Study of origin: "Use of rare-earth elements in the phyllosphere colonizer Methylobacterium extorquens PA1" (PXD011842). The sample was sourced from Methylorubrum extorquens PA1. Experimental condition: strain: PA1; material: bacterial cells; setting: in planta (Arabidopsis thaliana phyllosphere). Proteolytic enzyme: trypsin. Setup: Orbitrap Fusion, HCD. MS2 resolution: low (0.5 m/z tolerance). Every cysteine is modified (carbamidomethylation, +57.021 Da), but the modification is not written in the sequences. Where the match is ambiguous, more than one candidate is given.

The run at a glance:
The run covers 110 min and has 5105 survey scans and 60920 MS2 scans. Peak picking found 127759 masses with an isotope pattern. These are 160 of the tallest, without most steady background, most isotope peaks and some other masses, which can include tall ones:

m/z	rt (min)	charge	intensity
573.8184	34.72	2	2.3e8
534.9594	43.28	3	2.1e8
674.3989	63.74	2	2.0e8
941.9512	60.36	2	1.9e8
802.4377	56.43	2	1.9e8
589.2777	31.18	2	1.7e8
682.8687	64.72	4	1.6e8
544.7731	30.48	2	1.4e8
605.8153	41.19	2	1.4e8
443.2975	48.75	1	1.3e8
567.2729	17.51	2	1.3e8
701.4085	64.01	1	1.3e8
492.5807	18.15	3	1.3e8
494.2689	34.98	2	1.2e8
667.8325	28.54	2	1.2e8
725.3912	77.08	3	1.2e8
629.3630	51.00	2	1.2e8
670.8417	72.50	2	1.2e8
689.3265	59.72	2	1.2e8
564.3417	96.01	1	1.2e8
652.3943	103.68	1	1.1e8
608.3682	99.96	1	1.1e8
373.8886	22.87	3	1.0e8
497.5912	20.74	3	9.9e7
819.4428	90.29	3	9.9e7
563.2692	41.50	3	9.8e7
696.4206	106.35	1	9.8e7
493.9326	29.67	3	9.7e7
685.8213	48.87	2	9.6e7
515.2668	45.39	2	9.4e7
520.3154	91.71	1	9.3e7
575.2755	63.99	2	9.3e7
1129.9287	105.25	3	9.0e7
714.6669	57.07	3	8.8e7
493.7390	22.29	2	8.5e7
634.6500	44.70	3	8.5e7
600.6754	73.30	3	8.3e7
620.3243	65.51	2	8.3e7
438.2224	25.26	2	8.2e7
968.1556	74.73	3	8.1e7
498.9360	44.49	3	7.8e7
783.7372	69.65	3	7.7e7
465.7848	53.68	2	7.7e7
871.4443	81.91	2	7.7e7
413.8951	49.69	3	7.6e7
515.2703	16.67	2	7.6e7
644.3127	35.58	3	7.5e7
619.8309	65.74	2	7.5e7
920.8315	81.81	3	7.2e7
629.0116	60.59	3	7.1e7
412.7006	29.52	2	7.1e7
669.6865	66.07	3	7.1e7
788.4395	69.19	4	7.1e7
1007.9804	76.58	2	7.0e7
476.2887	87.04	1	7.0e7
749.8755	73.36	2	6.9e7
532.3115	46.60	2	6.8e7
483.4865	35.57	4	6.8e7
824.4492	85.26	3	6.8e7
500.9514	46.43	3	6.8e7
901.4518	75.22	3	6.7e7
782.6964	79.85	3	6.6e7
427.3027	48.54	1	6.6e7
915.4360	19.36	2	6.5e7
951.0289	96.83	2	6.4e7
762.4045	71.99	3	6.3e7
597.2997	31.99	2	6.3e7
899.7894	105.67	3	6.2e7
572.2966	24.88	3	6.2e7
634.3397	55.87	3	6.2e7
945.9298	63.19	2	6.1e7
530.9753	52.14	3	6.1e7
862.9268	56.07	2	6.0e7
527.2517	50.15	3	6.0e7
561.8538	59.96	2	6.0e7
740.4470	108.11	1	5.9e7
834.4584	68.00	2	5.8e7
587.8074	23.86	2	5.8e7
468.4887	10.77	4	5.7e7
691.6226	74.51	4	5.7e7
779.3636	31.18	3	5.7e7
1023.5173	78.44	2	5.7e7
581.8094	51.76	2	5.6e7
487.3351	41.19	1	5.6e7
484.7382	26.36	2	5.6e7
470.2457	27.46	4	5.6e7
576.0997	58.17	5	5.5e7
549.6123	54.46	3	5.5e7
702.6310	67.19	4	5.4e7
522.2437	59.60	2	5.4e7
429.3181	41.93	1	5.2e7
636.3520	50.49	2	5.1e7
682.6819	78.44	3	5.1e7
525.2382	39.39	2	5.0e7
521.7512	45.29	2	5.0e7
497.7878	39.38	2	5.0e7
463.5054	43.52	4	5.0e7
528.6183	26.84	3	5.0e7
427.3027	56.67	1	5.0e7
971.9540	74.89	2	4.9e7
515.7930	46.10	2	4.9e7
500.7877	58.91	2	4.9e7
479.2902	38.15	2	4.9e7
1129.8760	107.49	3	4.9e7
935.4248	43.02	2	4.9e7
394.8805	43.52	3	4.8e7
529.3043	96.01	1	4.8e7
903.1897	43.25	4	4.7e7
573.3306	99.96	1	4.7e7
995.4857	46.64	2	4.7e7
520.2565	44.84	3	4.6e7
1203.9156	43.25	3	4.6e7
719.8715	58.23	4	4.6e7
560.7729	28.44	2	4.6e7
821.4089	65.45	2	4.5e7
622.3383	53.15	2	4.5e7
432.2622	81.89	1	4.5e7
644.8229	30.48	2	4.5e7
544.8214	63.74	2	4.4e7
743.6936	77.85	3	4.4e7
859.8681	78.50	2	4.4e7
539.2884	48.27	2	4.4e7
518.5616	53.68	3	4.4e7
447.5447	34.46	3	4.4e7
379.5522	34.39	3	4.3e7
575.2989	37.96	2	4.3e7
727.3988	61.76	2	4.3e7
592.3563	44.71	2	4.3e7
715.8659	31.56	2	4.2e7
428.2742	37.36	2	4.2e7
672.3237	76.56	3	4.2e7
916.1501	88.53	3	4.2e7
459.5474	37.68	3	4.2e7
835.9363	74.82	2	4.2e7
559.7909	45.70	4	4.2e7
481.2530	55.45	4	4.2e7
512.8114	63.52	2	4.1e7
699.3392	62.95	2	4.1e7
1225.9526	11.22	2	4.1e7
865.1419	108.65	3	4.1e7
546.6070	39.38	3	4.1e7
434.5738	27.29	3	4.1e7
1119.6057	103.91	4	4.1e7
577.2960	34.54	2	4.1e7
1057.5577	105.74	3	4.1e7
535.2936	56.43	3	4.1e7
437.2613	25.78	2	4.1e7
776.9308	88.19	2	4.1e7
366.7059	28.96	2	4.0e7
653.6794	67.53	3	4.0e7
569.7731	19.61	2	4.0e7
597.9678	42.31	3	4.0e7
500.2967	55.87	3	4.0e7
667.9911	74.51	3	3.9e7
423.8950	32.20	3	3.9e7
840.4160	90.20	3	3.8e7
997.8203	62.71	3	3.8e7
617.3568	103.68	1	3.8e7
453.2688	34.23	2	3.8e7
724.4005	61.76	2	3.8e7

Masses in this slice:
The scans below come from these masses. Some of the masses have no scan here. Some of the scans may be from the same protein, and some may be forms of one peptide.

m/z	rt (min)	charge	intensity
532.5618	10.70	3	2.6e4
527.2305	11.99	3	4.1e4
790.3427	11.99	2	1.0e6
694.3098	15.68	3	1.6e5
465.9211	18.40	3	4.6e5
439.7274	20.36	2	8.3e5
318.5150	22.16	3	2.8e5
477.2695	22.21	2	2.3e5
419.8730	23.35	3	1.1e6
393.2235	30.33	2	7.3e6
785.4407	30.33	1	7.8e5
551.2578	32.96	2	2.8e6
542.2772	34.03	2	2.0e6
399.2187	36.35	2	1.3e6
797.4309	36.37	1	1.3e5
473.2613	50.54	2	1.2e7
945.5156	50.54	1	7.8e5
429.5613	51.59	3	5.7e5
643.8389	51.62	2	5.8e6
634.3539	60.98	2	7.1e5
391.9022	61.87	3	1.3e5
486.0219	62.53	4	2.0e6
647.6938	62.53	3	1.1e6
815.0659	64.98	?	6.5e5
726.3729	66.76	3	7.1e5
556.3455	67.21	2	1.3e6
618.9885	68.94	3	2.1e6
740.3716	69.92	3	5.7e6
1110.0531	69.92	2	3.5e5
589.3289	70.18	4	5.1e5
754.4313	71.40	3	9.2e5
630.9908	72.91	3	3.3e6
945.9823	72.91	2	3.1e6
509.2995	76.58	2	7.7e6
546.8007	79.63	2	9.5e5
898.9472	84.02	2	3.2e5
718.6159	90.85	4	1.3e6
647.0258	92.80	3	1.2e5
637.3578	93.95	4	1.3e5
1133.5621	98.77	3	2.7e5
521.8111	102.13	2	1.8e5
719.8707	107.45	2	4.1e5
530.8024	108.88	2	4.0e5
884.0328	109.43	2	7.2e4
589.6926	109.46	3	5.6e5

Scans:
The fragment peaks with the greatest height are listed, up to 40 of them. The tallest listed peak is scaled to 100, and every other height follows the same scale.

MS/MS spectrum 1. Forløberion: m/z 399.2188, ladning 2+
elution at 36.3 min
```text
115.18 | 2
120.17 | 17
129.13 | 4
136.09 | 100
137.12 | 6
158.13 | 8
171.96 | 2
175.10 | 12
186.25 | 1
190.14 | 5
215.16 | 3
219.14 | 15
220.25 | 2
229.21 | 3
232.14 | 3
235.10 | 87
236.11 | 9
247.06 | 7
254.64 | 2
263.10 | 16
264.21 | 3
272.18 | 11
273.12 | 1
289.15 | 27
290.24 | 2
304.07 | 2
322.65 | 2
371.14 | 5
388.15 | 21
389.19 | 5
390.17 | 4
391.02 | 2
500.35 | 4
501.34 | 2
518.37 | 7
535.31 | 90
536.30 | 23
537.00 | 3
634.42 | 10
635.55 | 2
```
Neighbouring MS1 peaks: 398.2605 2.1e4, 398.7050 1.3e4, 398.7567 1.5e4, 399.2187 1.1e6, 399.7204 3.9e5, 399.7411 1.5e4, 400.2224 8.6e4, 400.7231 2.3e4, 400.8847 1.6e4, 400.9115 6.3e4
Matched peaks: y(1) 175.10, y(2) 232.14, y(3) 289.15, y(4) 388.15, y(5) 535.31, y(6) 634.42, b(2) 263.10, y(1)-NH3 158.13, y(2)-NH3 215.16, y(3)-NH3 272.18, y(4)-NH3 371.14, a(2) 235.10, F immonium 120.17, y(4) 13C 389.19, y(5) 13C 536.30, y(6) 13C 635.55
Putative IDs:
* YVFVGGR - 0.99
Source protein: Tetratricopeptide TPR_4 (Mchl_4149, B7L121, Methylorubrum extorquens)

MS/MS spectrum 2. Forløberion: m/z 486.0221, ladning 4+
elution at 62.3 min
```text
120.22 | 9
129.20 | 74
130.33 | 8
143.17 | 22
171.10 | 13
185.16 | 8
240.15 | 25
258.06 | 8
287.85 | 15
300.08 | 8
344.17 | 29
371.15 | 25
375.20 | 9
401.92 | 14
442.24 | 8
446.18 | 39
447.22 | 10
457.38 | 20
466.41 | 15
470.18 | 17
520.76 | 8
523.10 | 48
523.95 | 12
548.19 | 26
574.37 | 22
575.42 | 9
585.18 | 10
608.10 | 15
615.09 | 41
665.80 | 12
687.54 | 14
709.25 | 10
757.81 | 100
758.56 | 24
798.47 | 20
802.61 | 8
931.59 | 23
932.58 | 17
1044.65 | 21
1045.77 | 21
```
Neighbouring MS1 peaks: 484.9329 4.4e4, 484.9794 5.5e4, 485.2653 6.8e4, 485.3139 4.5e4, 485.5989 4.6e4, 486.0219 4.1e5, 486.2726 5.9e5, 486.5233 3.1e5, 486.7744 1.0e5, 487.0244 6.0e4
Matched peaks: y(3) 375.20, y(4) 446.18, y(5) 574.37, y(5)++ 287.85, y(6) 687.54, y(6)++ 344.17, y(7) 802.61, y(7)++ 401.92, y(8) 931.59, y(8)++ 466.41, y(9) 1044.65, y(9)++ 523.10, y(11)++ 608.10, y(12)++ 665.80, y(14)++ 757.81, y(15)+++ 548.19, y(17)+++ 615.09, b(2) 171.10, b(3) 300.08, b(8) 798.47, a(2) 143.17, y(13)++ or b(7)-H2O 709.25, y(4) 13C 447.22, y(5) 13C 575.42, y(8) 13C 932.58
Putative IDs:
* VAEKPSDAVIEDIKASLR - 0.99
Source protein: ATP synthase subunit delta (atpH, A9W2R4, Methylorubrum extorquens)

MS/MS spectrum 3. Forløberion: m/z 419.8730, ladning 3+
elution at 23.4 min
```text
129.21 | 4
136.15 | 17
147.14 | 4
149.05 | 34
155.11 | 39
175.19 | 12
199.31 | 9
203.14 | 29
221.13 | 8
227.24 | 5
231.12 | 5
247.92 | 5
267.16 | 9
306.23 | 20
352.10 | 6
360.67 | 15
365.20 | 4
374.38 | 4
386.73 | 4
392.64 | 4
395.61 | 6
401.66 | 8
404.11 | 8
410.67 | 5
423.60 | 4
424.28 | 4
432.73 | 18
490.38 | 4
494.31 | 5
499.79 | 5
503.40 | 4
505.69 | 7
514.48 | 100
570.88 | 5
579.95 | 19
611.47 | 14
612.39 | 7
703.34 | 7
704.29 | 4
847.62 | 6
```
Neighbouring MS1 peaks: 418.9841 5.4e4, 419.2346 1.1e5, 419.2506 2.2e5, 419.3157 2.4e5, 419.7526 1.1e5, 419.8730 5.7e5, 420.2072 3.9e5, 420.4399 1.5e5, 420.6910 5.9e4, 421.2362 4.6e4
Matched peaks: y(1) 175.19, y(3) 494.31, y(5)++ 360.67, y(7)++ 432.73, y(8)++ 514.48, y(9)++ 579.95, b(2) 231.12, a(2) 203.14, Y immonium 136.15
Putative IDs:
* VMYGSPEYRR - 0.99
Source protein: Tetratricopeptide TPR_4 (Mchl_4149, B7L121, Methylorubrum extorquens)

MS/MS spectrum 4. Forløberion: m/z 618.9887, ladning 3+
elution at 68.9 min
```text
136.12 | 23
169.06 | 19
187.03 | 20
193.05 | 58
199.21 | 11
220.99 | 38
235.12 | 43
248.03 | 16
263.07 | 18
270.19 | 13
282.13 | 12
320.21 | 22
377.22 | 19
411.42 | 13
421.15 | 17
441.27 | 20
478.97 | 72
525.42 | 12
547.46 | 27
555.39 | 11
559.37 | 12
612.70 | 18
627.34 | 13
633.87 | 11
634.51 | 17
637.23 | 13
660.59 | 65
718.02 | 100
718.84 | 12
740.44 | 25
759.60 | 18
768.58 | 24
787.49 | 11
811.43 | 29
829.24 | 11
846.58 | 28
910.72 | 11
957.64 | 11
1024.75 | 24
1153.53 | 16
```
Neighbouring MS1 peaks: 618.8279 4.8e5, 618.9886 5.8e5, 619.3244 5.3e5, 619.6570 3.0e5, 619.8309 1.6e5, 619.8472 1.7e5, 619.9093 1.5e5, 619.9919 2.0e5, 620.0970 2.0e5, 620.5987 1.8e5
Matched peaks: y(3) 441.27, y(4) 627.34, y(5) 740.44, y(6) 811.43, y(9) 1153.53, y(10)++ 633.87, y(12)++ 718.02, y(12)+++ 478.97, y(13)++ 768.58, b(3) 320.21, b(4) 421.15, y(11)-H2O++ 660.59, y(13)-H2O++ 759.60, a(2) 193.05, b(2) or y(3)++ 220.99, Y immonium 136.12
Putative IDs:
* GYVTPALENVALWHER - 0.99
Source protein: Adenylosuccinate lyase (KEC54_04990, A0AAX3WLQ6, Methylorubrum extorquens)

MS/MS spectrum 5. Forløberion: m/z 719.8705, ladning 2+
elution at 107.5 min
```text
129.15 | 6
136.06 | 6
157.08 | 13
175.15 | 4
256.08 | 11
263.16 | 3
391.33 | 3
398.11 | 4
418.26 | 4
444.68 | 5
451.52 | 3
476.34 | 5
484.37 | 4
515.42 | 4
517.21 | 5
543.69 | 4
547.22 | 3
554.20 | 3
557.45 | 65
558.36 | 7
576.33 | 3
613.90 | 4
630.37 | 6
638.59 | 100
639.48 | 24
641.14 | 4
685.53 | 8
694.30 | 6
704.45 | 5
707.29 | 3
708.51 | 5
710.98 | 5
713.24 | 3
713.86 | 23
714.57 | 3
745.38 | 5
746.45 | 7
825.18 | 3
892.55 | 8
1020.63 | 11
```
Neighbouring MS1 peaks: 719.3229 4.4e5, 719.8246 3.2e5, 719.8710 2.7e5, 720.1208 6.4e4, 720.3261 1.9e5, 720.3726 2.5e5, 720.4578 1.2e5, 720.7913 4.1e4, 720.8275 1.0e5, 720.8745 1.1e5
Matched peaks: y(1) 175.15, y(3) 418.26, y(4) 517.21, y(5) 630.37, y(6) 745.38, y(7) 892.55, y(9) 1020.63, b(1) 157.08, b(2) 256.08, b(4) 476.34, b(5) 547.22, b(6) 694.30, a(1) 129.15, a(3) 391.33, precursor-H2O++ 710.98, Y immonium 136.06
Putative IDs:
* (carb)-IVYGAFDIVENR - 0.90
Source protein: Small ribosomal subunit protein uS7 (rpsG, A9W4P7, Methylorubrum extorquens)

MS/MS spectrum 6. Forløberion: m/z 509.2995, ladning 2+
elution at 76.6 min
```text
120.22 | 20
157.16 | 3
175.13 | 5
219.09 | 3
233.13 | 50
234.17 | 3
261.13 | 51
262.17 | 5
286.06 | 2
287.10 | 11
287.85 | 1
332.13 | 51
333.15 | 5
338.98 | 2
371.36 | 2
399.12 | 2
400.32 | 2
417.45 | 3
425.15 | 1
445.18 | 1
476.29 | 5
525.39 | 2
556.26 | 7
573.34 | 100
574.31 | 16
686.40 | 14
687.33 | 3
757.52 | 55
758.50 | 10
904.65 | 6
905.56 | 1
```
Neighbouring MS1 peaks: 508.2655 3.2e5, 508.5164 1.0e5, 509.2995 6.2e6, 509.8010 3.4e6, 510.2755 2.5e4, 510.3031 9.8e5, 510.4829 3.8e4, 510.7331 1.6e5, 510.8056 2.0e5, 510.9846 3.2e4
Matched peaks: y(1) 175.13, y(4) 476.29, y(5) 573.34, y(5)++ 287.10, y(6) 686.40, y(7) 757.52, y(8) 904.65, b(2) 261.13, b(3) 332.13, y(1)-H2O 157.16, y(5)-NH3 556.26, a(2) 233.13, F immonium 120.22, y(5) 13C 574.31, y(6) 13C 687.33, y(7) 13C 758.50, y(8) 13C 905.56
Putative IDs:
* LFALPGMIR - 0.99
Source protein: ATP synthase subunit delta (atpH, A9W2R4, Methylorubrum extorquens)

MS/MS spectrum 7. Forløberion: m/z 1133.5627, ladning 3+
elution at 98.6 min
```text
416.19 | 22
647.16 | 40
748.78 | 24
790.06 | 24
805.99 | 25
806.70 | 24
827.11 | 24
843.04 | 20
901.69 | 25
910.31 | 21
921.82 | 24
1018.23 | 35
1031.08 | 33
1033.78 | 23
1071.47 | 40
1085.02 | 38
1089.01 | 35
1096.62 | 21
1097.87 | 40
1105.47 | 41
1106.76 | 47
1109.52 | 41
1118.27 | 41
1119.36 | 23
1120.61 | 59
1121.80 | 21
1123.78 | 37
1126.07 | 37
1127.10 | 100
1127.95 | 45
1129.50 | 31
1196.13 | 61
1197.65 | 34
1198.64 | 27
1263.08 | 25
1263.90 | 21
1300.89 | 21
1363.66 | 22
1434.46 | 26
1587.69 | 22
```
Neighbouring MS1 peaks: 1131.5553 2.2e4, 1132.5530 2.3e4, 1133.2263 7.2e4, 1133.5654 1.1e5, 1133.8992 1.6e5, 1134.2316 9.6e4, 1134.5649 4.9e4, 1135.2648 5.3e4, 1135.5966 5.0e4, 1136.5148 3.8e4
Matched peaks: y(10) 1197.65, y(13)++ 748.78, y(14)++ 805.99, y(20)++ 1127.10, b(23)-H2O++ 1263.08, y(10) 13C 1198.64
Putative IDs:
* YALALYELAHDQGQVDDVAKNLDAFDALYR selected as M+1 - 0.45
Source protein: ATP synthase subunit delta (atpH, A9W2R4, Methylorubrum extorquens), if the peptide is right

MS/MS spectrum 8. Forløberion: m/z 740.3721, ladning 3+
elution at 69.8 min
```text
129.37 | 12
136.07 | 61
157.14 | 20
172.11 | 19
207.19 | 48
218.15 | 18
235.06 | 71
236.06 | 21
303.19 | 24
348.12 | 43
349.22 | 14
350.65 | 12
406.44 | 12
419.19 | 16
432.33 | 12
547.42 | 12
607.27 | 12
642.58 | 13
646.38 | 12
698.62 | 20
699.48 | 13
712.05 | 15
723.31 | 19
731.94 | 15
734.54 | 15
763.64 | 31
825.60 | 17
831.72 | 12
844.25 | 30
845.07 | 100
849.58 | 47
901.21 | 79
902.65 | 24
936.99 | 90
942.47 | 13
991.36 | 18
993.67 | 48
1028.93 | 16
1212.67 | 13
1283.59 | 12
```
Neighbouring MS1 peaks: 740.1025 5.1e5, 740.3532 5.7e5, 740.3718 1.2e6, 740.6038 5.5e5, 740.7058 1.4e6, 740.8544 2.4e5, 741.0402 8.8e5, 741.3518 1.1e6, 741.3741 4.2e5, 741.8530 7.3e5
Matched peaks: y(2) 218.15, y(4) 432.33, y(5) 547.42, y(6) 646.38, y(13)++ 698.62, y(15)++ 844.25, y(16)++ 901.21, b(2) 235.06, b(3) 348.12, b(4) 419.19, b(13)++ 723.31, y(9)-NH3 942.47, a(2) 207.19, precursor-H2O+++ 734.54, Y immonium 136.07
Putative IDs:
* YALALYELAHDQGQVDDVAK - 0.99
Source protein: ATP synthase subunit delta (atpH, A9W2R4, Methylorubrum extorquens)

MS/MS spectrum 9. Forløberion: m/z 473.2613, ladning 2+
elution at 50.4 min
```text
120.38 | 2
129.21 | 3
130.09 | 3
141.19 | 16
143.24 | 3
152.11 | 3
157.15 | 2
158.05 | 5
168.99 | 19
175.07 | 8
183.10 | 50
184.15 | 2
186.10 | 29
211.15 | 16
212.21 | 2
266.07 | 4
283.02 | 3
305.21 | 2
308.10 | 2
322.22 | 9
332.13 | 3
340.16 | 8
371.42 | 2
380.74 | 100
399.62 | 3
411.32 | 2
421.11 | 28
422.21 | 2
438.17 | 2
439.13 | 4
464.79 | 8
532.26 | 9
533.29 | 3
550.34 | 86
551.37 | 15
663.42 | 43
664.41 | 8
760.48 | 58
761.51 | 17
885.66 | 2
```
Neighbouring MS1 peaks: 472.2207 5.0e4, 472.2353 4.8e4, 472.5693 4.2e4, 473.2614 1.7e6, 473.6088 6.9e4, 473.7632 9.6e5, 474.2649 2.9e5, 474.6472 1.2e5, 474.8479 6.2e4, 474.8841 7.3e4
Matched peaks: y(1) 175.07, y(2) 322.22, y(3) 421.11, y(4) 550.34, y(5) 663.42, y(5)++ 332.13, y(6) 760.48, y(6)++ 380.74, b(2) 186.10, b(3) 283.02, y(1)-H2O 157.15, y(2)-NH3 305.21, y(4)-H2O 532.26, b(2)-NH3 168.99, b(3)-NH3 266.07, y(3) 13C 422.21, y(4) 13C 551.37, y(5) 13C 664.41, y(6) 13C 761.51
Putative IDs:
* ANPIEVFR - 0.99
Source protein: Small ribosomal subunit protein uS7 (rpsG, A9W4P7, Methylorubrum extorquens)

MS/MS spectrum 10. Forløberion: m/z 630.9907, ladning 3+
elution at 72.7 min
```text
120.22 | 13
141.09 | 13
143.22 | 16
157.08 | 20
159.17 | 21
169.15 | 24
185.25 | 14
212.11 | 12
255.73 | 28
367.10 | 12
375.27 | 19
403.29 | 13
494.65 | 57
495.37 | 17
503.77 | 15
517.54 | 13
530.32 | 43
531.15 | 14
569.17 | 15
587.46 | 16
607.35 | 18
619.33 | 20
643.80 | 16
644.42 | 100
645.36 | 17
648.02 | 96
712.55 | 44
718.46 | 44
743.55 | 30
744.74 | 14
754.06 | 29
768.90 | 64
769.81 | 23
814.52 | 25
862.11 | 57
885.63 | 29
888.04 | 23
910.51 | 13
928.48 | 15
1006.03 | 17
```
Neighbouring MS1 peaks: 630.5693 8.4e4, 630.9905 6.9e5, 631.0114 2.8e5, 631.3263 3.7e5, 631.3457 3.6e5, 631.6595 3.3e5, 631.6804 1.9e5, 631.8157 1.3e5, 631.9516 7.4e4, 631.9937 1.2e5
Matched peaks: y(3) 403.29, y(5) 587.46, y(6) 644.42, y(7) 743.55, y(8) 814.52, y(9) 885.63, b(2) 185.25, b(10)++ 503.77, b(10)-H2O++ 494.65, b(11)-H2O++ 530.32, b(14)-H2O++ 643.80, a(2) or y(1)-H2O 157.08, y(6) 13C 645.36, y(7) 13C 744.74
Putative IDs:
* SPAYSAAEQTAAVGALLDR - 0.99
Source protein: ATP synthase subunit delta (atpH, A9W2R4, Methylorubrum extorquens)

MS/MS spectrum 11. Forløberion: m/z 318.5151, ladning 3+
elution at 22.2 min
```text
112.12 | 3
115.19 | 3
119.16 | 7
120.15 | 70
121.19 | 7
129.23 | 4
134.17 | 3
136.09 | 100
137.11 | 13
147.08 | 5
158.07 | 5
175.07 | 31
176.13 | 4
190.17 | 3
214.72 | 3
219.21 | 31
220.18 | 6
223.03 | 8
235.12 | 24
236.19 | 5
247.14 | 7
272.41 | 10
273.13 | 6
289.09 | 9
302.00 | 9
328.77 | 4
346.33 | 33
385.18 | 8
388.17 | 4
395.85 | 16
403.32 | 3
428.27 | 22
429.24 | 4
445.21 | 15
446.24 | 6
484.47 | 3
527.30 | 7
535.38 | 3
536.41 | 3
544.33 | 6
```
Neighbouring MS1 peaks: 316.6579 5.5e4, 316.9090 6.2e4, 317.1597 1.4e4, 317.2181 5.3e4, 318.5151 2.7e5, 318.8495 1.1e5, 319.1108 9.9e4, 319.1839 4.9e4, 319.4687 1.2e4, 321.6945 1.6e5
Against scan 1, this peptide measures about 156.10 Da heavier. The peaks in common include scan 1's y(1). Moved by the same mass: that scan's y(2) to 388.17 (y(3) here), y(3) to 445.21 (y(4) here), y(4) to 544.33 (y(5) here).
Matched peaks: y(1) 175.07, y(3) 388.17, y(4) 445.21, y(4)++ 223.03, y(5) 544.33, y(5)++ 272.41, y(6)++ 346.33, y(7)++ 395.85, y(4)-NH3 428.27, a(2) 235.12, F immonium 120.15, Y immonium 136.09, y(4)-NH3 13C 429.24, y(4) 13C 446.24
Putative IDs:
* YVFVGGRR - 0.95
Source protein: Tetratricopeptide TPR_4 (Mchl_4149, B7L121, Methylorubrum extorquens)

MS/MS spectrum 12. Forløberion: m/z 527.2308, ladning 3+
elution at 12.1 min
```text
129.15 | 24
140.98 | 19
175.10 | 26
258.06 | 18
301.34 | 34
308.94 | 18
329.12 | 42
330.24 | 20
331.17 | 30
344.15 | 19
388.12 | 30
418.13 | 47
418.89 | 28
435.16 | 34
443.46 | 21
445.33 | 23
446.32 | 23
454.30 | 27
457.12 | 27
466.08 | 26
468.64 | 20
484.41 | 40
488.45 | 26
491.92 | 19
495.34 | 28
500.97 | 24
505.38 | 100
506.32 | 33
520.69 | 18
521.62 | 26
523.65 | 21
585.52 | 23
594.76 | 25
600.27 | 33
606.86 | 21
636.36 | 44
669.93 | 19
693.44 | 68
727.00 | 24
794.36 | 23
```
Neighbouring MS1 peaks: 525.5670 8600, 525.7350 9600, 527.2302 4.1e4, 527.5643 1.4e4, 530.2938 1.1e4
Matched peaks: y(1) 175.10, y(4) 418.13, y(5) 505.38, y(6) 636.36, y(7) 693.44, y(8) 794.36, b(2) 129.15, b(4) 329.12, b(5) 457.12, y(3)-NH3 344.15, b(10)-H2O++ 435.16, precursor-H2O+++ 521.62, y(5) 13C 506.32
Putative IDs:
* AGAEQSGGQTGMSGGER - 0.99
Source protein: Tetratricopeptide TPR_4 (Mchl_4149, B7L121, Methylorubrum extorquens)

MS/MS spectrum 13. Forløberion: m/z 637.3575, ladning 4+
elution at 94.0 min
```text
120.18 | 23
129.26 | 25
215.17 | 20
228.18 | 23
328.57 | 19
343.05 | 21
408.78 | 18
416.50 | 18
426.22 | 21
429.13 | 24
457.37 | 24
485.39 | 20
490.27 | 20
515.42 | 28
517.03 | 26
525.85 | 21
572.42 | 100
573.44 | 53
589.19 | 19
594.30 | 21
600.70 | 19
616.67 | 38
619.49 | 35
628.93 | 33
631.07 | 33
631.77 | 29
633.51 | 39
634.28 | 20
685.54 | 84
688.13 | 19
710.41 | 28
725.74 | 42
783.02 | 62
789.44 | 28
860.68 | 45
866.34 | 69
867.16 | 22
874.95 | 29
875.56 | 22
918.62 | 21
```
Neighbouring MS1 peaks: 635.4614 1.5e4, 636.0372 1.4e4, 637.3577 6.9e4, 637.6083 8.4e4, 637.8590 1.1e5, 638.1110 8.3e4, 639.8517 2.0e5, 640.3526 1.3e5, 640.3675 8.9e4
Matched peaks: y(5) 515.42, y(6) 572.42, y(7) 685.54, b(2) 215.17, b(11)++ 600.70, b(13)++ 725.74, b(14)++ 783.02, b(16)++ 874.95, y(2)-H2O 228.18
Putative IDs:
* DVAKSEIDLDLHIDPSLIGGIVVK - 0.90
Source protein: ATP synthase subunit delta (atpH, A9W2R4, Methylorubrum extorquens)

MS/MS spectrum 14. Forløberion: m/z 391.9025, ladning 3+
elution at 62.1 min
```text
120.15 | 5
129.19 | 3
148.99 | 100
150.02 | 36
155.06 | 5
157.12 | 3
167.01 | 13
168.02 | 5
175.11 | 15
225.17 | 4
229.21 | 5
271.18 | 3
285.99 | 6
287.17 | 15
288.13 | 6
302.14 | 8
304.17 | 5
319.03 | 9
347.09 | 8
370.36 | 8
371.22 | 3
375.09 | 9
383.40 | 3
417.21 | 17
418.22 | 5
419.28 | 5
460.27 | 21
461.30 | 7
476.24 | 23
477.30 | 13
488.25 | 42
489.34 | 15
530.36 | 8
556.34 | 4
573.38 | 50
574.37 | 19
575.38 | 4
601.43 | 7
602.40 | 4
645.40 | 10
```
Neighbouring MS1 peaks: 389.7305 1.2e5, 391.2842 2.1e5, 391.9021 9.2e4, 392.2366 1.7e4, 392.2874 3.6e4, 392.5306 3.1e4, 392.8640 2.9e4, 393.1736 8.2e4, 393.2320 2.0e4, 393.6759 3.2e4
Against scan 6, the neutral mass is about 156.10 Da heavier. Recurring here: scan 6's y(1), y(4), y(5) and y(5)++. Shifted by that mass: that scan's b(2) to 417.21 (b(3) here), b(3) to 488.25 (b(4) here).
Matched peaks: y(1) 175.11, y(3) 419.28, y(4) 476.24, y(5) 573.38, y(5)++ 287.17, b(3) 417.21, b(4) 488.25, b(5) 601.43, y(1)-H2O 157.12, y(2)-NH3 271.18, a(1) 129.19, a(4) 460.27, F immonium 120.15, b(3) 13C 418.22, b(4) 13C 489.34, y(5) 13C 574.37, b(5) 13C 602.40
Putative IDs:
* RLFALPGMIR - 0.98
Source protein: ATP synthase subunit delta (atpH, A9W2R4, Methylorubrum extorquens)

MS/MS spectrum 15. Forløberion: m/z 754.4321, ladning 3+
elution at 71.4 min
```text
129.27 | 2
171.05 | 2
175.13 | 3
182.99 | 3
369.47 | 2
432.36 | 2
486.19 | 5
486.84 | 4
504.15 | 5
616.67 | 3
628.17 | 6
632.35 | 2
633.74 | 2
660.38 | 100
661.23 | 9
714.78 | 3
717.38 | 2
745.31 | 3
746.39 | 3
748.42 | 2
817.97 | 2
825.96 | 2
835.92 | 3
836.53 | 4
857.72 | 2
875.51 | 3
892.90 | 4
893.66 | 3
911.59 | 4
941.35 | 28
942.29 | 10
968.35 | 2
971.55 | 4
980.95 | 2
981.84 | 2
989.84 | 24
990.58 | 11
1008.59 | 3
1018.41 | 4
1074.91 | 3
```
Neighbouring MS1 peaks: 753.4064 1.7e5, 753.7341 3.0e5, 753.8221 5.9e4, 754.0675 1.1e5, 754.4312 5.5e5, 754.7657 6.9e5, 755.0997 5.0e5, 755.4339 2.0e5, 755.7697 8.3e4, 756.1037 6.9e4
Matched peaks: y(1) 175.13, y(4) 432.36, y(6) 632.35, y(7) 746.39, y(9) 971.55, y(9)++ 486.19, y(15)++ 835.92, y(17)++ 941.35, y(18)++ 989.84, y(18)+++ 660.38, y(20)++ 1074.91, b(2) 171.05
Putative IDs:
* LGLPPITRPTPFPQNSLSAVR - 0.99
Source protein: 2-hydroxychromene-2-carboxylate isomerase (KEC54_12920, A0AAX3WLA9, Methylorubrum extorquens)

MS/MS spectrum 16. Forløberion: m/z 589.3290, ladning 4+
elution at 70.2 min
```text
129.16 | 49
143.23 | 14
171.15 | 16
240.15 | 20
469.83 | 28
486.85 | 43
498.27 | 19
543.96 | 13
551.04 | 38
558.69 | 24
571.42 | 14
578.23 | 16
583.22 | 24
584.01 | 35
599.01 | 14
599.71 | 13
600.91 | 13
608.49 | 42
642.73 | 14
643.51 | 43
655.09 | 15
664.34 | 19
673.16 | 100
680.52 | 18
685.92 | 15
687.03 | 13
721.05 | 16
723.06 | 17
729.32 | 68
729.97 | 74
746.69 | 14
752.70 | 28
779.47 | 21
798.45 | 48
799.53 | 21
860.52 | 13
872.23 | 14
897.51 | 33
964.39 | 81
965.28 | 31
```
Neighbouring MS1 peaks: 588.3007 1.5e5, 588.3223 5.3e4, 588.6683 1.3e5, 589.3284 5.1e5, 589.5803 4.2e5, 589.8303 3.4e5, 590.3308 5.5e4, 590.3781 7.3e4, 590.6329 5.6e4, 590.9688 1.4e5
Compared with scan 2, this peptide measures about 413.23 Da heavier. The peaks in common include that scan's b(2) and b(8). Shifted by that mass, divided by the ion's charge: scan 2's y(6)++ to 551.04 (y(10)++ here), y(7)++ to 608.49 (y(11)++ here), y(8)++ to 673.16 (y(12)++ here), y(9)++ to 729.32 (y(13)++ here), y(12)++ to 872.23 (y(16)++ here).
Matched peaks: y(10)++ 551.04, y(11)++ 608.49, y(12)++ 673.16, y(13)++ 729.32, y(13)+++ 486.85, y(16)++ 872.23, y(18)++ 964.39, y(18)+++ 643.51, y(19)+++ 685.92, y(21)+++ 752.70, b(2) 171.15, b(8) 798.45, b(9) 897.51, y(1)-H2O 129.16, y(5)-NH3 571.42, a(2) 143.23, b(8) 13C 799.53
Putative IDs:
* VAEKPSDAVIEDIKASLRDVAK - 0.99
Source protein: ATP synthase subunit delta (atpH, A9W2R4, Methylorubrum extorquens)

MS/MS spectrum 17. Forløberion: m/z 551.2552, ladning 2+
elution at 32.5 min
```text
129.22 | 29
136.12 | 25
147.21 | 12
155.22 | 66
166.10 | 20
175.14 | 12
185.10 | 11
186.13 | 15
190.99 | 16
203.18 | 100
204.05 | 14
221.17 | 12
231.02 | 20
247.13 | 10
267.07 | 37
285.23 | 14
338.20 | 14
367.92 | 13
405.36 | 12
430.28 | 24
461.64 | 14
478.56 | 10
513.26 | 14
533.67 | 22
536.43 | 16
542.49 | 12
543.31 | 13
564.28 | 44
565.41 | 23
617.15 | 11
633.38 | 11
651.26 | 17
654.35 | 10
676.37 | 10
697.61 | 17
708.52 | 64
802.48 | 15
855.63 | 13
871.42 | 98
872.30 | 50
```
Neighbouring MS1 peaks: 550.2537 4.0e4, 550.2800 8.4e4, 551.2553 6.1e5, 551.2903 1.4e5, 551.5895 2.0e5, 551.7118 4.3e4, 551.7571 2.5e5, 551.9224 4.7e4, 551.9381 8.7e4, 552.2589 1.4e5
Against scan 3, this peptide measures about 156.10 Da lighter. Shared peaks include scan 3's b(2) and y(1). Moved by the same mass: that scan's y(3) to 338.20 (y(2) here).
Matched peaks: y(1) 175.14, y(2) 338.20, y(4) 564.28, y(5) 651.26, y(6) 708.52, y(7) 871.42, b(2) 231.02, a(2) 203.18, precursor-H2O++ 542.49, Y immonium 136.12, y(7) 13C 872.30
Putative IDs:
* VMYGSPEYR - 0.99
Source protein: Tetratricopeptide TPR_4 (Mchl_4149, B7L121, Methylorubrum extorquens)

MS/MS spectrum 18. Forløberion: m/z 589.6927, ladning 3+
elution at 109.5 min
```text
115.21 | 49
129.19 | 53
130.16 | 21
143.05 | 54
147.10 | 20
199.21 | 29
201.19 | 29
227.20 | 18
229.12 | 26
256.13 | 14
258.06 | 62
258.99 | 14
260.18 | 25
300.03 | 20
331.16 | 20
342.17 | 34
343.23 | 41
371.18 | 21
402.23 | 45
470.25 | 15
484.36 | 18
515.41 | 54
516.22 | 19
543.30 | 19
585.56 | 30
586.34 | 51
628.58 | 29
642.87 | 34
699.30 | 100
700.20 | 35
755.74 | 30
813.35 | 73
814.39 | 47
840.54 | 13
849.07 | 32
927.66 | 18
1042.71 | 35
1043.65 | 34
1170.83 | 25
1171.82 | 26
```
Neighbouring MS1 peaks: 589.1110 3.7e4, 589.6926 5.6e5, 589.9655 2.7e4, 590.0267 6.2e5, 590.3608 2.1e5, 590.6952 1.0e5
Matched peaks: y(1) 147.10, y(2) 260.18, y(3) 331.16, y(4) 402.23, y(5) 515.41, y(6) 628.58, y(9) 927.66, y(10) 1042.71, y(11) 1170.83, y(11)++ 586.34, y(12)++ 642.87, y(14)++ 755.74, y(15)++ 813.35, b(2) 143.05, b(3) 258.06, b(4) 371.18, b(5) 484.36, b(8) 840.54, a(2) 115.21, y(7) or y(13)++ 699.30, y(5) 13C 516.22
Putative IDs:
* AADILIKDLDALLAALK - 0.99
Source protein: Adenylosuccinate lyase (KEC54_04990, A0AAX3WLQ6, Methylorubrum extorquens)

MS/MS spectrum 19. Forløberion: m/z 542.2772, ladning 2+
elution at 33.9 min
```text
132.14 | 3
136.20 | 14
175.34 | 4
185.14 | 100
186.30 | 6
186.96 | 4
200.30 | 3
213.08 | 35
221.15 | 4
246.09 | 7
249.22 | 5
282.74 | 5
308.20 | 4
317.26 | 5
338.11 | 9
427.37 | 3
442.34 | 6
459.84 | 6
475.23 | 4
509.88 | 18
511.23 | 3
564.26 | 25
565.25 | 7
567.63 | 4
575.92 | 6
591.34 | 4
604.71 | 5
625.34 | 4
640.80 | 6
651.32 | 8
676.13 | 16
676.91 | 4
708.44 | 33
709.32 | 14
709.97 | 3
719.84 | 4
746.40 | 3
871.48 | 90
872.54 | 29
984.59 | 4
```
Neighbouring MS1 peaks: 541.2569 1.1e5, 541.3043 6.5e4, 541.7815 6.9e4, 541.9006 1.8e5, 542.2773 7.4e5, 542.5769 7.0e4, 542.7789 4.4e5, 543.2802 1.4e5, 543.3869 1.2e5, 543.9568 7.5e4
Matched peaks: y(2) 338.11, y(4) 564.26, y(4)++ 282.74, y(5) 651.32, y(6) 708.44, y(7) 871.48, y(8) 984.59, b(2) 213.08, b(7) 746.40, a(2) 185.14, Y immonium 136.20, y(4) 13C 565.25, y(6) 13C 709.32, y(7) 13C 872.54
Putative IDs:
* VIYGSPEYR - 0.75
* IVYGSPEYR - 0.20
Source protein: Tetratricopeptide TPR_4 (Mchl_4149, B7L121, Methylorubrum extorquens), if the peptide is right

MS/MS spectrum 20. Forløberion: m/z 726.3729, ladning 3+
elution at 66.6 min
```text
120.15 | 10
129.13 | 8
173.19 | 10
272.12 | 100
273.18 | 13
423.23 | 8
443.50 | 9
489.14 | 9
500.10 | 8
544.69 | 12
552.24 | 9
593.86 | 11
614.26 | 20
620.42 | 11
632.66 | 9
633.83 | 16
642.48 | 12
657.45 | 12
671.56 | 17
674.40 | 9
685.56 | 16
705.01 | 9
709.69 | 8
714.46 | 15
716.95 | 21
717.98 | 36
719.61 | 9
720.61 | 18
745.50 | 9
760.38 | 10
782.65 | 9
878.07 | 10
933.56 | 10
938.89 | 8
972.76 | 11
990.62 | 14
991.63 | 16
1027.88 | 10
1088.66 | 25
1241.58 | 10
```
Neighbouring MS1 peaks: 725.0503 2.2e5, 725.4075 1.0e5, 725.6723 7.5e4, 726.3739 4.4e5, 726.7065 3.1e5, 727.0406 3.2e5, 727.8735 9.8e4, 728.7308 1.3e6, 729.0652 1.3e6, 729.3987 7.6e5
Matched peaks: y(2) 272.12, y(5) 614.26, y(6) 685.56, y(8) 933.56, y(9) 990.62, y(14)++ 709.69, b(7) 760.38, b(11) 1088.66, b(16)++ 782.65, precursor-H2O+++ 720.61, F immonium 120.15
Putative IDs:
* KEVATCAISGAVGTFANIDPR - 0.90
Source protein: Adenylosuccinate lyase (KEC54_04990, A0AAX3WLQ6, Methylorubrum extorquens)

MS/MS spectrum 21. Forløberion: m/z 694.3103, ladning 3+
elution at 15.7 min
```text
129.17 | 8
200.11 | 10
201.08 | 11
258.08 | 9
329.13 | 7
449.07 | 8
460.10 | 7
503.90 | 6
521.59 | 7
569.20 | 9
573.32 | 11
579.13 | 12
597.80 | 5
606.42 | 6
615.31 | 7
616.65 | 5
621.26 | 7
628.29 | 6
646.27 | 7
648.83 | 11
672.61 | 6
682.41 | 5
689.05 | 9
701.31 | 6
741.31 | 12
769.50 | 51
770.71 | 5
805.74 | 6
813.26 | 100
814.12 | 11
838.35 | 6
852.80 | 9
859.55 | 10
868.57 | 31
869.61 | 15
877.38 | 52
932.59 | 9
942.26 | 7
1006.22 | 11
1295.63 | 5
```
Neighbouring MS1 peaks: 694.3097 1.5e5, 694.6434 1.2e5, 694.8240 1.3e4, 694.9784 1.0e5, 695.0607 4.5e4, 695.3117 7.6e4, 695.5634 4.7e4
Matched peaks: y(10)++ 460.10, y(11)++ 503.90, y(12)++ 569.20, y(13)++ 597.80, y(14) 1295.63, y(16)++ 741.31, y(17)++ 769.50, y(18)++ 813.26, y(19)++ 877.38, y(20)+++ 628.29, b(3) 200.11, b(4) 329.13, b(19)++ 838.35, y(2)-NH3 201.08, y(3)-NH3 258.08, y(19)-H2O+++ 579.13, b(2) or y(1)-H2O 129.17, b(21)++ or y(20)-H2O++ 932.59
Putative IDs:
* AGAEQSGGQTGMSGGERGGMGAK - 0.99
Source protein: Tetratricopeptide TPR_4 (Mchl_4149, B7L121, Methylorubrum extorquens)

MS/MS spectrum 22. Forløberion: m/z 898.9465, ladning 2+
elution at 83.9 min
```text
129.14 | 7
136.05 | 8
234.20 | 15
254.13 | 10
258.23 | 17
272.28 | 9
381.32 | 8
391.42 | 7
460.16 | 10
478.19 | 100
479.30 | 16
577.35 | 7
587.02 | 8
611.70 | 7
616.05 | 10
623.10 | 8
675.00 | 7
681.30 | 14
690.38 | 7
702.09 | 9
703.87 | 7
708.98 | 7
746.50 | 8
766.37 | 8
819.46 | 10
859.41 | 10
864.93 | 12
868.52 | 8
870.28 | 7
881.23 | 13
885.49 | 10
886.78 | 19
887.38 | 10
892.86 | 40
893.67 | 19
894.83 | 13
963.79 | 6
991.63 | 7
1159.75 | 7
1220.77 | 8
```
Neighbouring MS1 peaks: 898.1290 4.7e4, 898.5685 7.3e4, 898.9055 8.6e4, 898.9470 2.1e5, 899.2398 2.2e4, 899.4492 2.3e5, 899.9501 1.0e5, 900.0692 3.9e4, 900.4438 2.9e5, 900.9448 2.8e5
Matched peaks: y(2) 234.20, y(3) 381.32, y(4) 478.19, y(5) 577.35, y(6) 690.38, y(8) 991.63, b(3) 272.28, b(11) 1220.77, y(1)-H2O 129.14, y(7)-NH3 859.41, b(3)-H2O 254.13, Y immonium 136.05, y(4) 13C 479.30
Putative IDs:
* VATYGADQDWLVPFSK - 0.90
Source protein: 2-hydroxychromene-2-carboxylate isomerase (KEC54_12920, A0AAX3WLA9, Methylorubrum extorquens)

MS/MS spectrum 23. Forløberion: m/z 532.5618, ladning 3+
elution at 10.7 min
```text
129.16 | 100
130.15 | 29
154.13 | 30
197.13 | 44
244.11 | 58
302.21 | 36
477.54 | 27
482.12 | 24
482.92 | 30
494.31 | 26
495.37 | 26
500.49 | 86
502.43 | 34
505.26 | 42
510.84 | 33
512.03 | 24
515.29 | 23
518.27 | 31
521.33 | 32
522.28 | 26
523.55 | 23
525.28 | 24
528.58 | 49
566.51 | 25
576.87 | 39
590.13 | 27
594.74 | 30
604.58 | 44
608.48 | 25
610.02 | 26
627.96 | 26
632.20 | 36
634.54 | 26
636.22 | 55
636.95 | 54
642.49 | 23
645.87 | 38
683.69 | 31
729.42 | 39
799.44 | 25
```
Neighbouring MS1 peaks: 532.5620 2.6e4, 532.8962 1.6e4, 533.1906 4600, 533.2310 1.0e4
Matched peaks: y(5) 505.26, y(13)++ 634.54, b(2) 129.16, b(13)++ 590.13
Putative IDs:
* AGAEQSGGQTGM(ox)SGGER - 0.60
Source protein: Tetratricopeptide TPR_4 (Mchl_4149, B7L121, Methylorubrum extorquens), if the peptide is right

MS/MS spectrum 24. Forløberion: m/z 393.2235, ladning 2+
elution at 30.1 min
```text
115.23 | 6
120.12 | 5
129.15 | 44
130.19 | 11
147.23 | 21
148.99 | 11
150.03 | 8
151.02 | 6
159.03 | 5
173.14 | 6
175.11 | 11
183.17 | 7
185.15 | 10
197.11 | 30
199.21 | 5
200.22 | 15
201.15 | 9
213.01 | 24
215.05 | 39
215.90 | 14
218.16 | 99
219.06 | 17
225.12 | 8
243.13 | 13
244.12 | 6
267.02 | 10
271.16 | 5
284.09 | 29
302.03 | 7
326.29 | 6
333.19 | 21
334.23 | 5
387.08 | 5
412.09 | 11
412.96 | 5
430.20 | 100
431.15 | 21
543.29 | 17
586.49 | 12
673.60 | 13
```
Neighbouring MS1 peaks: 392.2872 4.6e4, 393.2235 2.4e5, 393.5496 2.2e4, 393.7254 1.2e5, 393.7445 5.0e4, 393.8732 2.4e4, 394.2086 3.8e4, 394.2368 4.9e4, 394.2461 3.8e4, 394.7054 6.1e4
Matched peaks: y(1) 147.23, y(2) 218.16, y(3) 333.19, y(4) 430.20, y(5) 543.29, b(2) 243.13, y(1)-H2O 129.15, y(2)-H2O 200.22, b(2)-H2O 225.12, a(2) 215.05, y(4) 13C 431.15
Putative IDs:
* EIIPDAK - 0.99
Source protein: Small ribosomal subunit protein uS7 (rpsG, A9W4P7, Methylorubrum extorquens)

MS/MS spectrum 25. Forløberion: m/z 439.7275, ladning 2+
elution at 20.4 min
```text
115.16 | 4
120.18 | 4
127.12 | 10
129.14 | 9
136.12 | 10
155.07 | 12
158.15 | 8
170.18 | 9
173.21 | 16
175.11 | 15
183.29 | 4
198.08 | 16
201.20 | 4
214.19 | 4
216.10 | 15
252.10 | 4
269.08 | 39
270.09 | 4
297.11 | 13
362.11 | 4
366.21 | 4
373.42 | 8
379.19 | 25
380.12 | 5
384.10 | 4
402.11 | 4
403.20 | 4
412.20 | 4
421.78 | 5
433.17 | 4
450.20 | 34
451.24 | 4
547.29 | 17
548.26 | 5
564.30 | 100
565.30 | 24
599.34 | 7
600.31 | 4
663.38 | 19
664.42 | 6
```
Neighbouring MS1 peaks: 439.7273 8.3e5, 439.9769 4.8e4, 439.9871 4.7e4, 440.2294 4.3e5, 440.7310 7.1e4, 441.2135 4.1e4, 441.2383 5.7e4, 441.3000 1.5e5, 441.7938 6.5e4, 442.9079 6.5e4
Matched peaks: y(1) 175.11, y(3) 379.19, y(4) 450.20, y(5) 564.30, y(6) 663.38, b(2) 115.16, b(3) 216.10, y(1)-NH3 158.15, y(3)-NH3 362.11, y(4)-NH3 433.17, y(5)-NH3 547.29, b(3)-H2O 198.08, b(4)-H2O 297.11, b(5)-NH3 412.20, F immonium 120.18, y(3) 13C 380.12, y(4) 13C 451.24, y(5)-NH3 13C 548.26, y(5) 13C 565.30, y(6) 13C 664.42
Putative IDs:
* GGTVNAGFR - 0.99
Source protein: Tetratricopeptide TPR_4 (Mchl_4149, B7L121, Methylorubrum extorquens)

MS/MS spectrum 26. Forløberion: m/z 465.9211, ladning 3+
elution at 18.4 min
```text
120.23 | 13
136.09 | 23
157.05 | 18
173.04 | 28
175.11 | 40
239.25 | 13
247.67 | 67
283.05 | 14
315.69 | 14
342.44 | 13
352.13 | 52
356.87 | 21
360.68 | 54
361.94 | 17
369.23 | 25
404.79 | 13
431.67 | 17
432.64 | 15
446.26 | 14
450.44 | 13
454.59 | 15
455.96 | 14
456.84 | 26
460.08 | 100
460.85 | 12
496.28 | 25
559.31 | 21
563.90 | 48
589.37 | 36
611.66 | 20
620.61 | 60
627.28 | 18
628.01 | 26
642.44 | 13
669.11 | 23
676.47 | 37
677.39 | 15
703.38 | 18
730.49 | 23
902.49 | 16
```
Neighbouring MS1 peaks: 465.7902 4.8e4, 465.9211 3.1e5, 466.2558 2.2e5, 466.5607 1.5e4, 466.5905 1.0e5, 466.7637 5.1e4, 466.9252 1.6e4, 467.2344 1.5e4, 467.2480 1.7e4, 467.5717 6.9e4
Matched peaks: y(1) 175.11, y(3)++ 247.67, y(5)++ 360.68, y(9)++ 563.90, y(10)++ 620.61, b(3) 369.23, b(5) 589.37, b(6) 676.47, b(8) 902.49, y(1)-H2O 157.05, y(5)-NH3 703.38, b(10)++ or y(10)-H2O++ 611.66, precursor-H2O+++ 460.08, Y immonium 136.09, b(6) 13C 677.39
Putative IDs:
* RIVYGSPEYRR - 0.99
Source protein: Tetratricopeptide TPR_4 (Mchl_4149, B7L121, Methylorubrum extorquens)

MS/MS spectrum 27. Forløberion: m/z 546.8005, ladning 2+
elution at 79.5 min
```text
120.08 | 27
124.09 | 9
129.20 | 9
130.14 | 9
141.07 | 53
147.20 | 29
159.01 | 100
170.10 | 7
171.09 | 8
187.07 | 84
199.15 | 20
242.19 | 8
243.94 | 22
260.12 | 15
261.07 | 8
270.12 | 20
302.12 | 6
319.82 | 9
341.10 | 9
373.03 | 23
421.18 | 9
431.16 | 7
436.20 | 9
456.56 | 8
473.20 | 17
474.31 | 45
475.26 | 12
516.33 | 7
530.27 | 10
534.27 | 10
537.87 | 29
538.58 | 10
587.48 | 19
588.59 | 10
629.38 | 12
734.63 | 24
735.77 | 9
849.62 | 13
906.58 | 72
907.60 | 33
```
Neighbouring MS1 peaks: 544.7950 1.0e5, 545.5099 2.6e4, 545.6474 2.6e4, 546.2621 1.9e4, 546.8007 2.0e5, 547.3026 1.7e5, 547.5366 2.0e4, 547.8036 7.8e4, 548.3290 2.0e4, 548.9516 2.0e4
Matched peaks: y(1) 147.20, y(2) 260.12, y(4) 474.31, y(5) 587.48, y(6) 734.63, y(7) 849.62, y(8) 906.58, b(2) 187.07, b(3) 243.94, y(1)-H2O 129.20, y(2)-H2O 242.19, y(4)-H2O 456.56, b(2)-NH3 170.10, b(4)-H2O 341.10, a(2) 159.01, precursor-H2O++ 537.87, F immonium 120.08, y(4) 13C 475.26, y(5) 13C 588.59, y(6) 13C 735.77, y(8) 13C 907.60
Putative IDs:
* GEGDFLTLLK - 0.99
Source protein: Adenylosuccinate lyase (KEC54_04990, A0AAX3WLQ6, Methylorubrum extorquens)

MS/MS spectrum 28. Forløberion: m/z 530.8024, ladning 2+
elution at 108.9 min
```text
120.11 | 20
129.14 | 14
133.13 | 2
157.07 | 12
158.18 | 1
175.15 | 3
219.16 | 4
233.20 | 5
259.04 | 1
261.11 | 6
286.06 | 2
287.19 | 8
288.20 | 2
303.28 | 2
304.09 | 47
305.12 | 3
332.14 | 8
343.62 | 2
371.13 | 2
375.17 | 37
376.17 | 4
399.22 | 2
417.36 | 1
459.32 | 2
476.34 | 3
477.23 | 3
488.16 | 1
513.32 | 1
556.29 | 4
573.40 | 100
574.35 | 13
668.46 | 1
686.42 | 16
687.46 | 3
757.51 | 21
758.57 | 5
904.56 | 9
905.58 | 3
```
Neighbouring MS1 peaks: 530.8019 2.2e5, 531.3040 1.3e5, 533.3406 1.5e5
Against scan 6, this peptide measures about 43.01 Da heavier. The peaks in common include that scan's y(1), y(4), y(5), y(6), y(7) and y(8). Shifted by that mass: scan 6's b(2) to 304.09, b(3) to 375.17.
Matched peaks: y(1) 175.15, y(4) 476.34, y(5) 573.40, y(6) 686.42, y(7) 757.51, y(8) 904.56, b(1) 157.07, b(2) 304.09, b(3) 375.17, y(5)-NH3 556.29, b(2)-H2O 286.06, a(1) 129.14, F immonium 120.11, b(3) 13C 376.17, y(5) 13C 574.35, y(6) 13C 687.46, y(7) 13C 758.57, y(8) 13C 905.58
Putative IDs:
* (carb)-LFALPGMIR - 0.90
Source protein: ATP synthase subunit delta (atpH, A9W2R4, Methylorubrum extorquens)

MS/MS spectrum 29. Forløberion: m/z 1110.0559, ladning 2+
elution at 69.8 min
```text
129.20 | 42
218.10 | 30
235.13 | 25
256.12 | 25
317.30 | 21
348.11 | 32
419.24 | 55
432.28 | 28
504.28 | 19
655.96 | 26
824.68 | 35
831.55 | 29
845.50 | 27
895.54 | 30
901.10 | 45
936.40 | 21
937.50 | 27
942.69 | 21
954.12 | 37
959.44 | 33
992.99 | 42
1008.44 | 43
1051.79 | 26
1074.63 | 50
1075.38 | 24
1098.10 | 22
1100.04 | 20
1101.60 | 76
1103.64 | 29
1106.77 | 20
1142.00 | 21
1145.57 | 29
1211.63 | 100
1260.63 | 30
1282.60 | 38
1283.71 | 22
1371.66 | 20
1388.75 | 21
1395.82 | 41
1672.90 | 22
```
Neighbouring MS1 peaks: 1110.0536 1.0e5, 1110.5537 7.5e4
The same neutral mass as scan 8, in a different charge state and at about the same time. Recurring here: that scan's b(2), b(3), b(4), y(2), y(4) and y(16)++.
Matched peaks: y(2) 218.10, y(3) 317.30, y(4) 432.28, y(8) 831.55, y(9) 959.44, y(10) 1074.63, y(11) 1211.63, y(12) 1282.60, y(13) 1395.82, y(16)++ 901.10, y(17)++ 936.40, y(18)++ 992.99, b(2) 235.13, b(3) 348.11, b(4) 419.24, b(8) 937.50, b(9) 1008.44, b(10) 1145.57, b(11) 1260.63, b(12) 1388.75, b(15) 1672.90, y(1)-H2O 129.20, b(12)-NH3 1371.66, a(5) 504.28, y(12) 13C 1283.71
Putative IDs:
* YALALYELAHDQGQVDDVAK - 0.99
Source protein: ATP synthase subunit delta (atpH, A9W2R4, Methylorubrum extorquens)

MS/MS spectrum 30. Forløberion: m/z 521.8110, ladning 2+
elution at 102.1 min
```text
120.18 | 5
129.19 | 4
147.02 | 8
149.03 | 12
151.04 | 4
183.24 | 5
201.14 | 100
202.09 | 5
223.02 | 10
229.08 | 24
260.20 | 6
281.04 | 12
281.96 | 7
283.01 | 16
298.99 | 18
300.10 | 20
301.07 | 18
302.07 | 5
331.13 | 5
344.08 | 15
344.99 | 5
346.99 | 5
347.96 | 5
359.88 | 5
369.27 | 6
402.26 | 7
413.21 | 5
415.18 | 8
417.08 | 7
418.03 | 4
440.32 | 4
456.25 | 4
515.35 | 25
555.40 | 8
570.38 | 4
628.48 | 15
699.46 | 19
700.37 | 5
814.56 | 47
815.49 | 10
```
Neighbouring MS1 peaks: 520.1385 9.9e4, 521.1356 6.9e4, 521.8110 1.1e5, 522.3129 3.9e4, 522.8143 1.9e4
Relative to scan 18, the neutral mass is about 724.45 Da lighter. Shared peaks include that scan's y(1), y(2), y(3), y(4), y(5) and y(6).
Matched peaks: y(1) 147.02, y(2) 260.20, y(3) 331.13, y(4) 402.26, y(5) 515.35, y(6) 628.48, y(7) 699.46, y(8) 814.56, b(2) 229.08, b(3) 344.08, b(4) 415.18, a(2) 201.14, y(7) 13C 700.37, y(8) 13C 815.49
Putative IDs:
* DLDALLAALK - 0.99
Source protein: Adenylosuccinate lyase (KEC54_04990, A0AAX3WLQ6, Methylorubrum extorquens)

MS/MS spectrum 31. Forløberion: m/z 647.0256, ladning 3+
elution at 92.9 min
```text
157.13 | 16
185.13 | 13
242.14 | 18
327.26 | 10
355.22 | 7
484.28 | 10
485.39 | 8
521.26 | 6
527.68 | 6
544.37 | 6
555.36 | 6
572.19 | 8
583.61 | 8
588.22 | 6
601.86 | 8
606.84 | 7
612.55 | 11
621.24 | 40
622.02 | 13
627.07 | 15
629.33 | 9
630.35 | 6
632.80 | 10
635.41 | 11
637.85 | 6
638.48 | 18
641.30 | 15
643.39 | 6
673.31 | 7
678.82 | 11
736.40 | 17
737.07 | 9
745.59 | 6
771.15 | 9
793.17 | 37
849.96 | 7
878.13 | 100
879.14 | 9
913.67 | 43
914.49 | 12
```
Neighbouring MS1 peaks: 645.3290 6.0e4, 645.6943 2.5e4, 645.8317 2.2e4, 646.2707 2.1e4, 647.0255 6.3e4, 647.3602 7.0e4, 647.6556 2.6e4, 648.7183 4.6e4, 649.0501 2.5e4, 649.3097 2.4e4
Matched peaks: y(5) 544.37, y(6) 673.31, y(11)++ 621.24, y(12)++ 678.82, y(13)++ 736.40, y(14)++ 793.17, y(15)++ 849.96, y(16)++ 878.13, y(17)++ 913.67, b(2) 185.13, b(3) 242.14, b(4) 355.22, b(9)++ 484.28, y(11)-H2O++ 612.55, a(4) 327.26, a(6) 555.36, a(2) or y(1)-H2O 157.13, precursor-H2O+++ 641.30
Putative IDs:
* IAGLIDDLRDLAEIQAGR - 0.99
Source protein: histidine kinase (TK0001_3326, A0A2N9ARG5, Methylorubrum extorquens)

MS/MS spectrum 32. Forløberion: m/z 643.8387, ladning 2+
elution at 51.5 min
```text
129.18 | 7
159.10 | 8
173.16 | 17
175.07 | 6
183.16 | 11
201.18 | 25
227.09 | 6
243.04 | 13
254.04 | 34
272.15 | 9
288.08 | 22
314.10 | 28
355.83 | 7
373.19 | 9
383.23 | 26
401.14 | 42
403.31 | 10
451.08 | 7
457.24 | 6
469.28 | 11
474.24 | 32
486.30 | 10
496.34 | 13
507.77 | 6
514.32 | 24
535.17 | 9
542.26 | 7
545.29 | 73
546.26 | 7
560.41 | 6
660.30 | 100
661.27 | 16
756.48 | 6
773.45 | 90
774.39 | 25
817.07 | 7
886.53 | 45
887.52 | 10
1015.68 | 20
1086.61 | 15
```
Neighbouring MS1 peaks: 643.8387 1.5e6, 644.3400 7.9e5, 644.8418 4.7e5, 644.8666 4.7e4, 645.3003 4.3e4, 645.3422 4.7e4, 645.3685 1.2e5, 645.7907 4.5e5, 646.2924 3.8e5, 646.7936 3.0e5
Matched peaks: y(1) 175.07, y(3) 403.31, y(4) 474.24, y(5) 545.29, y(6) 660.30, y(7) 773.45, y(8) 886.53, y(9) 1015.68, y(10) 1086.61, b(2) 201.18, b(4) 401.14, b(5) 514.32, y(4)-NH3 457.24, y(7)-NH3 756.48, b(2)-H2O 183.16, b(3)-H2O 254.04, b(4)-H2O 383.23, b(5)-H2O 496.34, a(2) 173.16, a(4) 373.19, a(5) 486.30, b(3) or y(2)-NH3 272.15, y(5) 13C 546.26, y(6) 13C 661.27, y(7) 13C 774.39, y(8) 13C 887.52
Putative IDs:
* LSAELLDAANNR - 0.99
Source protein: Small ribosomal subunit protein uS7 (rpsG, A9W4P7, Methylorubrum extorquens)

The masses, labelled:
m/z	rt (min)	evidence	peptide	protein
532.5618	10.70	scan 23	AGAEQSGGQTGM(ox)SGGER (uncertain)	Tetratricopeptide TPR_4 (B7L121), if the peptide is right
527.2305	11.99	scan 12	AGAEQSGGQTGMSGGER	Tetratricopeptide TPR_4 (B7L121)
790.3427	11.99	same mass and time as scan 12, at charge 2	AGAEQSGGQTGMSGGER	Tetratricopeptide TPR_4 (B7L121)
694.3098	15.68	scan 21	AGAEQSGGQTGMSGGERGGMGAK	Tetratricopeptide TPR_4 (B7L121)
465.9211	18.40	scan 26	RIVYGSPEYRR	Tetratricopeptide TPR_4 (B7L121)
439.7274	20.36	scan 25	GGTVNAGFR	Tetratricopeptide TPR_4 (B7L121)
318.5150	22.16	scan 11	YVFVGGRR	Tetratricopeptide TPR_4 (B7L121)
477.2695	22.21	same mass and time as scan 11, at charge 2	YVFVGGRR	Tetratricopeptide TPR_4 (B7L121)
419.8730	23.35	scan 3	VMYGSPEYRR	Tetratricopeptide TPR_4 (B7L121)
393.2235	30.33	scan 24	EIIPDAK	rpsG
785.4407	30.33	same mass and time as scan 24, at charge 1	EIIPDAK	rpsG
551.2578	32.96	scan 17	VMYGSPEYR	Tetratricopeptide TPR_4 (B7L121)
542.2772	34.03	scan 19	VIYGSPEYR (uncertain)	Tetratricopeptide TPR_4 (B7L121), if the peptide is right
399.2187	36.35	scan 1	YVFVGGR	Tetratricopeptide TPR_4 (B7L121)
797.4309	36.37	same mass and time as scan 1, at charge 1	YVFVGGR	Tetratricopeptide TPR_4 (B7L121)
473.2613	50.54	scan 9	ANPIEVFR	rpsG
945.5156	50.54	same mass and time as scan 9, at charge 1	ANPIEVFR	rpsG
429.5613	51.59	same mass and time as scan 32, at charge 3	LSAELLDAANNR	rpsG
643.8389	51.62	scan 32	LSAELLDAANNR	rpsG
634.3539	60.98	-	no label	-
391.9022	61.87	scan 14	RLFALPGMIR	atpH
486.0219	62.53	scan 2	VAEKPSDAVIEDIKASLR	atpH
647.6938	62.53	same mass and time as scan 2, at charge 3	VAEKPSDAVIEDIKASLR	atpH
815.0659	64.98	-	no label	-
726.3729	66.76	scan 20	KEVATCAISGAVGTFANIDPR	Adenylosuccinate lyase (A0AAX3WLQ6)
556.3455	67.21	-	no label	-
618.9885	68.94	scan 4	GYVTPALENVALWHER	Adenylosuccinate lyase (A0AAX3WLQ6)
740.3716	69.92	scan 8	YALALYELAHDQGQVDDVAK	atpH
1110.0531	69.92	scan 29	YALALYELAHDQGQVDDVAK	atpH
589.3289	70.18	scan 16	VAEKPSDAVIEDIKASLRDVAK	atpH
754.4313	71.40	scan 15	LGLPPITRPTPFPQNSLSAVR	2-hydroxychromene-2-carboxylate isomerase (A0AAX3WLA9)
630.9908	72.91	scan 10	SPAYSAAEQTAAVGALLDR	atpH
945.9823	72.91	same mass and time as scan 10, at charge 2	SPAYSAAEQTAAVGALLDR	atpH
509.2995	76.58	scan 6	LFALPGMIR	atpH
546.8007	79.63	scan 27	GEGDFLTLLK	Adenylosuccinate lyase (A0AAX3WLQ6)
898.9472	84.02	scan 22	VATYGADQDWLVPFSK	2-hydroxychromene-2-carboxylate isomerase (A0AAX3WLA9)
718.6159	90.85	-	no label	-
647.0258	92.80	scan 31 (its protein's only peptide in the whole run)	IAGLIDDLRDLAEIQAGR	histidine kinase (A0A2N9ARG5) (rests on one peptide)
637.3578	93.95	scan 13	DVAKSEIDLDLHIDPSLIGGIVVK	atpH
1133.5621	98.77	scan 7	YALALYELAHDQGQVDDVAKNLDAFDALYR selected as M+1 (only a guess)	atpH, if the peptide is right
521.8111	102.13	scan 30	DLDALLAALK	Adenylosuccinate lyase (A0AAX3WLQ6)
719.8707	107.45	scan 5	(carb)-IVYGAFDIVENR	rpsG
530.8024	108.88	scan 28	(carb)-LFALPGMIR	atpH
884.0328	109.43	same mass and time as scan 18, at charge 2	AADILIKDLDALLAALK	Adenylosuccinate lyase (A0AAX3WLQ6)
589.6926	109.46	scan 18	AADILIKDLDALLAALK	Adenylosuccinate lyase (A0AAX3WLQ6)

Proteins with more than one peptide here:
- Scans 1, 3, 11, 12, 17, 21, 25 and 26: 8 peptides of Tetratricopeptide TPR_4 (Mchl_4149, B7L121, Methylorubrum extorquens). These scans cover residues 34-56, 166-183, 232-241 and 253-261 of its 372 residues. Scans 19 and 23 may belong here too.
- Scans 2, 6, 8, 10, 13, 14, 16, 28 and 29: 7 peptides of ATP synthase subunit delta (atpH, A9W2R4, Methylorubrum extorquens). These scans cover residues 18-37, 58-76, 95-104 and 123-164 of its 189 residues. Scan 7 may belong here too.
- Scans 4, 18, 20, 27 and 30: 5 peptides of Adenylosuccinate lyase (KEC54_04990, A0AAX3WLQ6, Methylorubrum extorquens). These scans cover residues 112-128, 176-196, 289-304 and 388-397 of its 435 residues.
- Scans 5, 9, 24 and 32: 4 peptides of Small ribosomal subunit protein uS7 (rpsG, A9W4P7, Methylorubrum extorquens). These scans cover residues 11-17, 42-53, 56-63 and 120-131 of its 156 residues.
- Scans 15 and 22: 2 peptides of 2-hydroxychromene-2-carboxylate isomerase (KEC54_12920, A0AAX3WLA9, Methylorubrum extorquens). These scans cover residues 78-114 of its 208 residues.